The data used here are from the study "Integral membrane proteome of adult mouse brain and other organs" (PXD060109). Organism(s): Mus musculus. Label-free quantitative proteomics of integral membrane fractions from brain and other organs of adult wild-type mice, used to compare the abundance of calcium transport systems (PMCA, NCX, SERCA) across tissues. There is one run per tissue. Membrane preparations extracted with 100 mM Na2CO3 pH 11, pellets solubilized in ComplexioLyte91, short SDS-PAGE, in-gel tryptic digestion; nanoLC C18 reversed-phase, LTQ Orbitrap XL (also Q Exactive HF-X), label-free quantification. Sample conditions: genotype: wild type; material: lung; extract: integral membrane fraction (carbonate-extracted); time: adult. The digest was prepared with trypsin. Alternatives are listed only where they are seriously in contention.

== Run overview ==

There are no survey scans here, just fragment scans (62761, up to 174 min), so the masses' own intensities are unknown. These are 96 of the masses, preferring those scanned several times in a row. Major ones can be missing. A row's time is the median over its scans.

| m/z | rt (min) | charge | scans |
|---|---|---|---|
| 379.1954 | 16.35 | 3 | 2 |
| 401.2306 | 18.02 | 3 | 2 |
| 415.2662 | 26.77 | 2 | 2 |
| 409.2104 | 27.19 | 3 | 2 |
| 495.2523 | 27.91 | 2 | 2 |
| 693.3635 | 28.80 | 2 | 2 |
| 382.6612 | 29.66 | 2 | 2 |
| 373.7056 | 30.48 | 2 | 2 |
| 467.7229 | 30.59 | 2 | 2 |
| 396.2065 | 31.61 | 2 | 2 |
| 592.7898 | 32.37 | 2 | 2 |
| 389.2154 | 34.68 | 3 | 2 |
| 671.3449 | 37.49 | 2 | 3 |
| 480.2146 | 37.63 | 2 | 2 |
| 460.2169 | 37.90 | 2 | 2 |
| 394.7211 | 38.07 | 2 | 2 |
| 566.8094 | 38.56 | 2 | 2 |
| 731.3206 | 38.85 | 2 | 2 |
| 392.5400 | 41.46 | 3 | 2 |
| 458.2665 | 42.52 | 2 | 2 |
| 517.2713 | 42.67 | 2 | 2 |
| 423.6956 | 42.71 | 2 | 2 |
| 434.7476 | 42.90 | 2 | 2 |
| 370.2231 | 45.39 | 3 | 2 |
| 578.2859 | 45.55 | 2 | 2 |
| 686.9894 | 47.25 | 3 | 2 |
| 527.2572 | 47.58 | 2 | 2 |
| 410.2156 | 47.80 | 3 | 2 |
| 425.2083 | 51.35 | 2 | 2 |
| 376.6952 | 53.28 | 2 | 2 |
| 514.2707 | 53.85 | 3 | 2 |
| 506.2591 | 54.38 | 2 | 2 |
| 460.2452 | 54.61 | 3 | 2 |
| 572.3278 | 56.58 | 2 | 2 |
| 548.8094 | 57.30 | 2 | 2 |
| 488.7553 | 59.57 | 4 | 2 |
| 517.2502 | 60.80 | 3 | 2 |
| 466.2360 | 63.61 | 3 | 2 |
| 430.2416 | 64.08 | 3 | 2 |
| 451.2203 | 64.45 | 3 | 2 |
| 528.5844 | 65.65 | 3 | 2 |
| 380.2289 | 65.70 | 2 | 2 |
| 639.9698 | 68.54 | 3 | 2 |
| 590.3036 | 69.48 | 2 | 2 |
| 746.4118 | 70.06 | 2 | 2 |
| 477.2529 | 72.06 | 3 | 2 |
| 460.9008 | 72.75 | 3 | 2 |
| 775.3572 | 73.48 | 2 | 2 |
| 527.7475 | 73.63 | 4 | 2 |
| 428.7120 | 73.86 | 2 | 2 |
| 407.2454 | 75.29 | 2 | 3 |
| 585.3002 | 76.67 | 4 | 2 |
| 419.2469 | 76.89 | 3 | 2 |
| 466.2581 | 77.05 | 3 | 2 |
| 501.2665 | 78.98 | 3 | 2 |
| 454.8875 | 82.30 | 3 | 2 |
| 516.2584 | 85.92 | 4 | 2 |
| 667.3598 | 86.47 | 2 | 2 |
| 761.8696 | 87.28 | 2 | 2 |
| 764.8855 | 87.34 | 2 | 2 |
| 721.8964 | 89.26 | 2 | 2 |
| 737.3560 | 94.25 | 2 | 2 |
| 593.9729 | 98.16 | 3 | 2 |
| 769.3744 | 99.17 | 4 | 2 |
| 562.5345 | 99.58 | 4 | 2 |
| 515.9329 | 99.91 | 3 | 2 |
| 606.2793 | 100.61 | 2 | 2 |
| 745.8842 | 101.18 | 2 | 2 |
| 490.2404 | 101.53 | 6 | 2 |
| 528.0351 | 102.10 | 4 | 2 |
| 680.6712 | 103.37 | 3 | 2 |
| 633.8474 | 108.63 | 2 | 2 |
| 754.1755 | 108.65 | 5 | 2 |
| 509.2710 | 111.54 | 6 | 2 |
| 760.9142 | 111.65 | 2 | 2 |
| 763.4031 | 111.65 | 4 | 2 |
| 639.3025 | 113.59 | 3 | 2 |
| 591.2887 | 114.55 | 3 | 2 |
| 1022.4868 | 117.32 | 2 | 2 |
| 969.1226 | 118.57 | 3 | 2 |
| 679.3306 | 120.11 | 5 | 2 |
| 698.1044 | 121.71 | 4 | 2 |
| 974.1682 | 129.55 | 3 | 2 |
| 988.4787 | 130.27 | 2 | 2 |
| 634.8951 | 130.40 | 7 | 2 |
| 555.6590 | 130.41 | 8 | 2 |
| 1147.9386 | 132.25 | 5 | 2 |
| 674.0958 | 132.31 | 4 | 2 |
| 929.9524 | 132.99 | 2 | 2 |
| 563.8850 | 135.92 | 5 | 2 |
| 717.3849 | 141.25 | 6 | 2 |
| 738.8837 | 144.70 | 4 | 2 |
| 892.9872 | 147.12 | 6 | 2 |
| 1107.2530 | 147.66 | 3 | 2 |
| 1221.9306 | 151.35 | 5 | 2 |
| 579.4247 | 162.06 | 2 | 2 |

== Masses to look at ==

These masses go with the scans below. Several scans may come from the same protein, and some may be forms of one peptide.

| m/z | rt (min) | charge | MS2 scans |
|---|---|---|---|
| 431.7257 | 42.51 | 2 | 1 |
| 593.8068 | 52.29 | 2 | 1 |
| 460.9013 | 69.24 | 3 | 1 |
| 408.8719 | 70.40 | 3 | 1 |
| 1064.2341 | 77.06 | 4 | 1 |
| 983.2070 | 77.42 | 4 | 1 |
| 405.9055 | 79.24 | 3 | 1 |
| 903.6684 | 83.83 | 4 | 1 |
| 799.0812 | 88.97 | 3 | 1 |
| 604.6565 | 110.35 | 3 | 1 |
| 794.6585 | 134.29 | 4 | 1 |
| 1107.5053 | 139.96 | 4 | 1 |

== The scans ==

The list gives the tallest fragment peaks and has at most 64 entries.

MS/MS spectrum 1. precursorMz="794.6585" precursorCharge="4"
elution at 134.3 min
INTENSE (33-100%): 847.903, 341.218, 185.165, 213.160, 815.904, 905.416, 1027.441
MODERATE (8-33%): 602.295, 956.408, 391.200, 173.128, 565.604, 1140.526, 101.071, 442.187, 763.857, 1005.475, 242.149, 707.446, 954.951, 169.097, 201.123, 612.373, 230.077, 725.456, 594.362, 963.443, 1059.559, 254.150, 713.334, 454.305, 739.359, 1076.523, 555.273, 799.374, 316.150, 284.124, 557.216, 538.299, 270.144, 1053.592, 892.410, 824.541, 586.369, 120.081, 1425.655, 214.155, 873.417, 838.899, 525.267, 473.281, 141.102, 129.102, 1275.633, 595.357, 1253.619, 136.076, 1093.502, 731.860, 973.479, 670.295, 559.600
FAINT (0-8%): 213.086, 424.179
Ions assigned: y_3 391.200 | y_5 602.295 | y_6 739.359 | y_8 956.408 | y_9 1027.441 | y_10 1140.526 | y_11 1253.619 | y_13 1425.655 | y_13++ 713.334 | y_14++ 763.857 | y_15++ 799.374 | y_16++ 847.903 | y_16+++ 565.604 | y_17++ 905.416 | y_18++ 954.951 | y_19++ 1005.475 | b_2 213.160 | b_3 341.218 | b_4 454.305 | b_6 612.373 | b_7 725.456 | b_10 1053.592 | y_1-H2O 129.102 | y_5-CH4SO 538.299 | y_8-CH4SO 892.410 | y_9-CH4SO 963.443 | y_10-CH4SO 1076.523 | y_14-CH4SO++ 731.860 | y_16-CH4SO++ 815.904 | y_16-H2O++ 838.899 | y_17-CH4SO++ 873.417 | y_19-CH4SO++ 973.479 | b_6-H2O 594.362 | b_7-H2O 707.446 | a_2 185.165 | internal PA-CO 141.102 | internal PA 169.097 | internal TV-CO 173.128 | internal TV 201.123 | internal DP 213.086 | internal IQ-CO 214.155 | internal DN 230.077 | internal IQ 242.149 | internal PAT 270.144 | internal DPA 284.124 | internal TVD 316.150 | internal PATGDI 555.273 | Imm-Q 101.071
Suggested sequence: VIQLGTLVDNLTVDPATGDILAGC[+57.0215]HPNPM[+15.9949]K - high, 99%
Protein: Serum paraoxonase/lactonase 3 (Pon3, Q62087)

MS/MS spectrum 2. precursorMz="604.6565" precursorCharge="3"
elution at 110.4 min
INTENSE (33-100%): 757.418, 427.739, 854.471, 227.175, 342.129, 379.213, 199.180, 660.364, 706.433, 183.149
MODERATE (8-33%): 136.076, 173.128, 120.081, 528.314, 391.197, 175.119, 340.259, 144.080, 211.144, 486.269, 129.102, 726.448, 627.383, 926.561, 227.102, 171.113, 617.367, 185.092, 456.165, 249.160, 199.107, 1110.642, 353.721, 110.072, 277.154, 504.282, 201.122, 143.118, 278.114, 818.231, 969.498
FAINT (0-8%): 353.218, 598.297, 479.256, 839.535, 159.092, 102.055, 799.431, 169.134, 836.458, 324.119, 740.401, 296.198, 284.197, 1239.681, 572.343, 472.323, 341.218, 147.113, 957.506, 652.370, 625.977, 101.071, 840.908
Ions assigned: y_1 175.119 | y_6 660.364 | y_7 757.418 | y_7++ 379.213 | y_8 854.471 | y_8++ 427.739 | y_9 969.498 | y_11++ 598.297 | b_2 227.175 | b_3 340.259 | b_5 617.367 | y_8-H2O 836.458 | a_2 199.180 | internal PE-CO 199.107 | internal PE 227.102 | internal IY-CO 249.160 | internal IY 277.154 | internal YN 278.114 | internal PED-H2O 324.119 | internal PED 342.129 | internal IYN 391.197 | internal LIYN 504.282 | Imm-E 102.055 | Imm-Y 136.076
Suggested sequence: LLIYNPEDPPGSEVLR - high, 99%
Protein: Serum paraoxonase/lactonase 3 (Pon3, Q62087)
Likely interfering peptide: LGLSLVVPGGGIK, 2+, precursor 605.38. Ions: y_1 147.113 | b_2 171.113 | b_3 284.197 | y_6 528.314 | y_7 627.383 | y_8 726.448 | y_9 839.535 | y_10 926.561

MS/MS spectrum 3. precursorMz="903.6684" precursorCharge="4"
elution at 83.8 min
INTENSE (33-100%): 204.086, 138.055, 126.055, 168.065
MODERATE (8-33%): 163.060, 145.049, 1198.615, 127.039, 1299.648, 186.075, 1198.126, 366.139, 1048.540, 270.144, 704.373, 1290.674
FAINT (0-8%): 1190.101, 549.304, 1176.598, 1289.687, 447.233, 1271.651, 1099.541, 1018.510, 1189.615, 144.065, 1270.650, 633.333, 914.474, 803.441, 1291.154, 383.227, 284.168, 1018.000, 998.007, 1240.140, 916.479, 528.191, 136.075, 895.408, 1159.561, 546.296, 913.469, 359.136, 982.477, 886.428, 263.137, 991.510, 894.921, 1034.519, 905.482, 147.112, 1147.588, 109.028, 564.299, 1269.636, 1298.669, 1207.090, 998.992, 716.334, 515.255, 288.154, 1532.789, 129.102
Ions assigned: y_1 147.112 | y_2 284.168 | y_3 447.233 | y_4 546.296 | y_5 633.333 | y_6 704.373 | y_7 803.441 | y_9 991.510 | y_10 1048.540 | y_11 1176.598 | y_12 1289.687 | y_15 1532.789 | y_18++ 916.479 | y_19++ 998.007 | b_3 288.154 | b_5 564.299 | y_1-H2O 129.102 | y_11-NH3 1159.561 | y_12-H2O 1271.651 | b_3-H2O 270.144 | b_4-H2O 383.227 | oxonium HexNAc fragment 138.055 | oxonium HexNAc fragment 144.065 | oxonium HexNAc-2H2O 168.065 | oxonium HexNAc-H2O 186.075 | oxonium HexNAc 204.086 | oxonium HexHexNAc 366.139 | oxonium Hex2HexNAc 528.191 | Y0++ 1198.126 | Y1++ 1299.648 | internal VY 263.137 | Imm-Y 136.075
Suggested sequence: VSTLYANNGSVLQGSTVASVYHK with an N-glycan of about 1216 Da, composition not settled - fairly high, 90%
Protein: Serum paraoxonase/lactonase 3 (Pon3, Q62087)

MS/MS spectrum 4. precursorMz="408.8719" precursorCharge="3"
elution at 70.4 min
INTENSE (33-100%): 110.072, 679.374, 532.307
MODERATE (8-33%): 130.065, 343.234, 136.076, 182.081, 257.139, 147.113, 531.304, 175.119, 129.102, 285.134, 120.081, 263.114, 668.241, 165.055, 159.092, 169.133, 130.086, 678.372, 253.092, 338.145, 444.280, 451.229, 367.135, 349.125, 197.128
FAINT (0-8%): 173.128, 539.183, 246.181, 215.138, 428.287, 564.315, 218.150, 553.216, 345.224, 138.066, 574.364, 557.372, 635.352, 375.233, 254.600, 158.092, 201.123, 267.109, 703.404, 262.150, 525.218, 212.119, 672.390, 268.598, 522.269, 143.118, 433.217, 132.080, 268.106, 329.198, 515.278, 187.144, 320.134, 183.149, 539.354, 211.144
Ions assigned: y_1 147.113 | y_2 246.181 | y_3 343.234 | y_4 444.280 | y_5 557.372 | y_6 672.390 | b_2 253.092 | b_3 367.135 | b_4 553.216 | b_5 668.241 | y_1-H2O 129.102 | y_1-NH3 130.086 | y_5-H2O 539.354 | b_3-H2O 349.125 | b_4-H2O++ 268.106 | b_4-NH3++ 268.598 | a_4 525.218 | Imm-H 110.072 | Imm-W 159.092
Suggested sequence: HDNWDLTPVK - high, 99%
Protein: Serum paraoxonase/lactonase 3 (Pon3, Q62087)

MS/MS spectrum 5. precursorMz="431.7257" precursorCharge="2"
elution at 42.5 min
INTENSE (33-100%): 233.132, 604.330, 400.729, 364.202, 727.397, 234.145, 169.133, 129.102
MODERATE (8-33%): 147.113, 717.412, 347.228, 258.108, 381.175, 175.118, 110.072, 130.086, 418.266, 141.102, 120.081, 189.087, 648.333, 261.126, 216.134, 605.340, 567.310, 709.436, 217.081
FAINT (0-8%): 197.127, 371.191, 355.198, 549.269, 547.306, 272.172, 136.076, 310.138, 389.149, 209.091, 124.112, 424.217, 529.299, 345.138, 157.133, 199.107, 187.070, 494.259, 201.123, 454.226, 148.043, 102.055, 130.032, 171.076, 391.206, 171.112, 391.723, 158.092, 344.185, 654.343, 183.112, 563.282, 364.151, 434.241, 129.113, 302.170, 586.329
Ions assigned: no ion series assigned
Suggested sequence: unidentified

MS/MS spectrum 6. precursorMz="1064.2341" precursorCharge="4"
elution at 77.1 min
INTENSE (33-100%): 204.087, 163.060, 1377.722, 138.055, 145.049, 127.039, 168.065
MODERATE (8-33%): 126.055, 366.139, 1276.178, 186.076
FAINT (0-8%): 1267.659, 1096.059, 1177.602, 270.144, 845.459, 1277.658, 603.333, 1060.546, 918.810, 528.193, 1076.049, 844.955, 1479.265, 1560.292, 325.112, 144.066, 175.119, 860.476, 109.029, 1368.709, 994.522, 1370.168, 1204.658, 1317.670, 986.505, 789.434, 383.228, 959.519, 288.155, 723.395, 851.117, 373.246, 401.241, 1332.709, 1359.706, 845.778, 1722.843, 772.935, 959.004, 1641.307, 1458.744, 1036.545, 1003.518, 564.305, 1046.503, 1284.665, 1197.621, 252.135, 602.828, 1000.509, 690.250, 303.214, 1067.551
Ions assigned: y_1 175.119 | y_2 303.214 | y_4 603.333 | y_6 789.434 | y_7 860.476 | y_11 1204.658 | y_11++ 602.828 | y_12 1332.709 | y_13++ 723.395 | y_14++ 772.935 | y_16++ 844.955 | y_18++ 959.004 | y_19++ 994.522 | y_20++ 1076.049 | b_3 288.155 | b_4 401.241 | b_5 564.305 | y_20-NH3++ 1067.551 | b_3-H2O 270.144 | b_4-H2O 383.228 | a_4 373.246 | oxonium HexNAc fragment 138.055 | oxonium HexNAc fragment 144.066 | oxonium HexNAc-2H2O 168.065 | oxonium HexNAc-H2O 186.076 | oxonium HexNAc 204.087 | oxonium HexHexNAc 366.139 | oxonium Hex2HexNAc 528.193 | Y0+++ 851.117 | Y1+++ 918.810 | Y2+++ 986.505 | Y0++ 1276.178 | Y1++ 1377.722 | Y2++ 1479.265 | Y3++ 1560.292 | Y4++ 1641.307 | y_16++ 13C 845.459
Suggested sequence: VSTLYANN[+1702.5813]GSVLQGSTVASVYHKR - fairly high, 90%
Protein: Serum paraoxonase/lactonase 3 (Pon3, Q62087)

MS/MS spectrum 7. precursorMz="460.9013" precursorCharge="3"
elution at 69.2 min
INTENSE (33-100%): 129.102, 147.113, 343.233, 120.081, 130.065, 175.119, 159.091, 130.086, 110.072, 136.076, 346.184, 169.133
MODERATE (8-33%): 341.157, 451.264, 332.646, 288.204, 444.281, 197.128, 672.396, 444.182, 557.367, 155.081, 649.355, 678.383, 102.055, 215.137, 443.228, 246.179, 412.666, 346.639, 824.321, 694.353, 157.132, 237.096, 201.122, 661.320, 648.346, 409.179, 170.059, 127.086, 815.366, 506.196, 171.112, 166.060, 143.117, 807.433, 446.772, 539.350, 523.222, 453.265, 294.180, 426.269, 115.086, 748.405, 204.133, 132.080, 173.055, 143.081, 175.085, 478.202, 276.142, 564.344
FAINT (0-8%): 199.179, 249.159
Relative to scan 4, the neutral mass is about 156.09 Da heavier. The peaks in common include that scan's y_1, y_2, y_3, y_4, y_5 and y_6. Moved by the same mass: scan 4's b_2 to 409.179 (b_3 here), b_3 to 523.222 (b_4 here), b_5 to 824.321 (b_6 here).
Ions assigned: y_1 147.113 | y_2 246.179 | y_3 343.233 | y_4 444.281 | y_5 557.367 | y_6 672.396 | b_3 409.179 | b_4 523.222 | b_6 824.321 | b_6++ 412.666 | y_1-NH3 130.086 | y_4-H2O 426.269 | y_5-H2O 539.350 | b_2-H2O 276.142 | b_4-NH3 506.196 | b_5-NH3++ 346.639 | a_1 129.102 | internal PV-CO 169.133 | internal PV 197.128 | internal LT 215.137 | Imm-H 110.072 | Imm-W 159.091
Suggested sequence: [+27.9949]-KHDNWDLTPVK - medium, 75%; else K[+27.9949]HDNWDLTPVK - very low, 15%
Protein: Serum paraoxonase/lactonase 3 (Pon3, Q62087)

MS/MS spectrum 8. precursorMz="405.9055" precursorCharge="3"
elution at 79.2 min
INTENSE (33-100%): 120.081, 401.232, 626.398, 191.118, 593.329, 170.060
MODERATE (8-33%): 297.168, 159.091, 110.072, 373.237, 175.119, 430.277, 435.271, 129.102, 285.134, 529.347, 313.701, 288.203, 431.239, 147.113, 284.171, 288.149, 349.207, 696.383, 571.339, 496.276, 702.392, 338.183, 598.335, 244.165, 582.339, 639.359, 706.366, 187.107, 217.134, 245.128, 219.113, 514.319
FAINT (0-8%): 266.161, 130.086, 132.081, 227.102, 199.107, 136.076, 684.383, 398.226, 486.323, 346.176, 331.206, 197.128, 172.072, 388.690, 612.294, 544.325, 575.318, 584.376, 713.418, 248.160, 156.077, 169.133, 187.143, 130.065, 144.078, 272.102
Ions assigned: y_1 147.113 | y_2 284.171 | y_3 431.239 | y_4 544.325 | y_6 702.392 | b_2 288.149 | b_3 401.232 | b_4 514.319 | b_5 571.339 | y_1-H2O 129.102 | y_1-NH3 130.086 | y_2-H2O 266.161 | y_6-H2O 684.383 | a_3 373.237 | a_4 486.323 | Imm-H 110.072 | Imm-F 120.081
Suggested sequence: RMLIGTIFHK - high, 99%
Protein: Serum paraoxonase/lactonase 3 (Pon3, Q62087)
Likely interfering peptide: WPVVGVR, 2+, precursor 406.74. Ions: y_1 175.119 | y_3 331.206 | y_4 430.277 | y_5 529.347 | y_6 626.398

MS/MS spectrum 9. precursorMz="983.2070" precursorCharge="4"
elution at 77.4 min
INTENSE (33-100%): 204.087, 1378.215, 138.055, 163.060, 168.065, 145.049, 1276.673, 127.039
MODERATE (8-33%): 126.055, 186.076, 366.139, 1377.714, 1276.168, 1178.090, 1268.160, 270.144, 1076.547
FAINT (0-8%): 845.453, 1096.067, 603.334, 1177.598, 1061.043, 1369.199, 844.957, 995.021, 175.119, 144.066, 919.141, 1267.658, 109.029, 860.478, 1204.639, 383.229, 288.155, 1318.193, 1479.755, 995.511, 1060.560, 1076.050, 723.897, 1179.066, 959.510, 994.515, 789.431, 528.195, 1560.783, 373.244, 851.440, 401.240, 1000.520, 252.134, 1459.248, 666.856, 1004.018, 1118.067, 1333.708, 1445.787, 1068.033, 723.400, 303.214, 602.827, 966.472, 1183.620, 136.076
Ions assigned: y_1 175.119 | y_2 303.214 | y_4 603.334 | y_6 789.431 | y_7 860.478 | y_11 1204.639 | y_11++ 602.827 | y_12++ 666.856 | y_13 1445.787 | y_13++ 723.400 | y_16++ 844.957 | y_19++ 994.515 | y_20++ 1076.050 | b_3 288.155 | b_4 401.240 | b_3-H2O 270.144 | b_4-H2O 383.229 | a_4 373.244 | oxonium HexNAc fragment 138.055 | oxonium HexNAc fragment 144.066 | oxonium HexNAc-2H2O 168.065 | oxonium HexNAc-H2O 186.076 | oxonium HexNAc 204.087 | oxonium HexHexNAc 366.139 | oxonium Hex2HexNAc 528.195 | Y0++ 1276.168 | Y1++ 1377.714 | Imm-Y 136.076 | y_13++ 13C 723.897 | y_16++ 13C 845.453 | y_19++ 13C 995.021 | Y0++ 13C 1276.673
Suggested sequence: VSTLYANNGSVLQGSTVASVYHKR with an N-glycan of about 1378 Da, composition not settled - fairly high, 90%
Protein: Serum paraoxonase/lactonase 3 (Pon3, Q62087)

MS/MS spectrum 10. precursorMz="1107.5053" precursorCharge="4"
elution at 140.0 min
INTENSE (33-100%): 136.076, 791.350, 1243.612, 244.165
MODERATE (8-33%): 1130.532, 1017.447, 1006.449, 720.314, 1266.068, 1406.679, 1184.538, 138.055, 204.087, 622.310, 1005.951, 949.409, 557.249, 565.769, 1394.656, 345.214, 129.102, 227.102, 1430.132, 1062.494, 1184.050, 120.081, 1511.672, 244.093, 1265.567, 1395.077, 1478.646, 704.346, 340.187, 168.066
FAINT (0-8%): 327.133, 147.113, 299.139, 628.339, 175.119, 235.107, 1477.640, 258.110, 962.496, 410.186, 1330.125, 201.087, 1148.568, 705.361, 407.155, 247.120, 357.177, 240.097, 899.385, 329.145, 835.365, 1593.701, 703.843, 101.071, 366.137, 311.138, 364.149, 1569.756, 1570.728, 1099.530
Ions assigned: no ion series assigned
Suggested sequence: no confident match

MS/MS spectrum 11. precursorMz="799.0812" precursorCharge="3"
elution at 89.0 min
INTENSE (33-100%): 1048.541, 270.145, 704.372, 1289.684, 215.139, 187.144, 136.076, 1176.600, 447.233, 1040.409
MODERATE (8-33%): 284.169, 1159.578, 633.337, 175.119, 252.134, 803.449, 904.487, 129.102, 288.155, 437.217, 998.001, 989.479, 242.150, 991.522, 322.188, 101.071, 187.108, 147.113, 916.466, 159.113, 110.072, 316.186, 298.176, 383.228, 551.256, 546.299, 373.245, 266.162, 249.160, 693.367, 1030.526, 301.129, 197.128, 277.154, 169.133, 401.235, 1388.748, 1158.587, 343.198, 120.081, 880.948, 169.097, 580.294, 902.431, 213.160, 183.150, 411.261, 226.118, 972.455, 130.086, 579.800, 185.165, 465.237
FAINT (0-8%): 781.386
Ions assigned: y_1 147.113 | y_2 284.169 | y_3 447.233 | y_4 546.299 | y_5 633.337 | y_6 704.372 | y_7 803.449 | y_8 904.487 | y_9 991.522 | y_10 1048.541 | y_11 1176.600 | y_12 1289.684 | y_13 1388.748 | y_17++ 880.948 | y_18++ 916.466 | y_19++ 998.001 | b_2 187.108 | b_3 288.155 | b_4 401.235 | y_1-H2O 129.102 | y_1-NH3 130.086 | y_2-H2O 266.162 | y_10-H2O 1030.526 | y_11-H2O 1158.587 | y_11-NH3 1159.578 | y_11-H2O++ 579.800 | y_11-NH3++ 580.294 | b_2-H2O 169.097 | b_3-H2O 270.145 | b_4-H2O 383.228 | b_9-H2O 902.431 | b_10-H2O 989.479 | a_2 159.113 | a_4 373.245 | internal VL-CO 185.165 | internal TL-CO 187.144 | internal TL-H2O 197.128 | internal VL 213.160 | internal TL 215.139 | internal LQ 242.150 | internal LY-CO 249.160 | internal LY 277.154 | internal YH 301.129 | internal STLY 465.237 | Imm-Q 101.071 | Imm-H 110.072 | Imm-Y 136.076
Suggested sequence: VSTLYANNGSVLQGSTVASVYHK - high, 99%
Protein: Serum paraoxonase/lactonase 3 (Pon3, Q62087)

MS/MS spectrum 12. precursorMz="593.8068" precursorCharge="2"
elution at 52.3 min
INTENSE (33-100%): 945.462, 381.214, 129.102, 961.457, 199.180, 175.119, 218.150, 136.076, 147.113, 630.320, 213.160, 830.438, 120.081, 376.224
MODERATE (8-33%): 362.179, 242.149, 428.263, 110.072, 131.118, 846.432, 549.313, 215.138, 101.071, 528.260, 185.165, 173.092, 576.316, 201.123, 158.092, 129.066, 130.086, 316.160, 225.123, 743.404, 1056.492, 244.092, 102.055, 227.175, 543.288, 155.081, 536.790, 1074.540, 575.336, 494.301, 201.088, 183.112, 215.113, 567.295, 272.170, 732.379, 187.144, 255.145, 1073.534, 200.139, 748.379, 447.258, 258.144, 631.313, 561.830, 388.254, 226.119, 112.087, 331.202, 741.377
Ions assigned: y_1 175.119 | y_2 272.170 | y_3 428.263 | y_4 543.288 | y_5 630.320 | y_6 743.404 | y_7 830.438 | y_8 945.462 | b_2 242.149 | y_1-NH3 158.092 | y_2-NH3 255.145 | y_9-NH3 1056.492 | y_9-H2O++ 528.260 | b_2-NH3 225.123 | Imm-Q 101.071 | Imm-R-NH3 112.087
Suggested sequence: IQDSLSDK[+27.9949]PR - fairly high, 90%
Protein: Serum paraoxonase/lactonase 3 (Pon3, Q62087)

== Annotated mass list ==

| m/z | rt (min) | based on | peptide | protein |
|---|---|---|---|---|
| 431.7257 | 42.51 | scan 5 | unknown | - |
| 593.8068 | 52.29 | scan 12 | IQDSLSDK[+27.9949]PR | Pon3 |
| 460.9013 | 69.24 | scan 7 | [+27.9949]-KHDNWDLTPVK (site uncertain) | Pon3 |
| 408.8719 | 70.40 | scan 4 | HDNWDLTPVK | Pon3 |
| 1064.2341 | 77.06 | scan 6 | VSTLYANN[+1702.5813]GSVLQGSTVASVYHKR | Pon3 |
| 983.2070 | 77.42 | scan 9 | VSTLYANNGSVLQGSTVASVYHKR with an N-glycan of about 1378 Da, composition not settled | Pon3 |
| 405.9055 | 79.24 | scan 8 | RMLIGTIFHK | Pon3 |
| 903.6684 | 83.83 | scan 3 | VSTLYANNGSVLQGSTVASVYHK with an N-glycan of about 1216 Da, composition not settled | Pon3 |
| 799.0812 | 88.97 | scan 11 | VSTLYANNGSVLQGSTVASVYHK | Pon3 |
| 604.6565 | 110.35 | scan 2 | LLIYNPEDPPGSEVLR | Pon3 |
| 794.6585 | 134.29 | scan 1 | VIQLGTLVDNLTVDPATGDILAGC[+57.0215]HPNPM[+15.9949]K | Pon3 |
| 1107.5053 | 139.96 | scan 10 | unknown | - |

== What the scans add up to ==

- Scans 1, 2, 3, 4, 6, 7, 8, 9, 11 and 12: 8 peptides of Serum paraoxonase/lactonase 3 (Pon3, Q62087). These scans cover residues 249-348 of its 354 residues.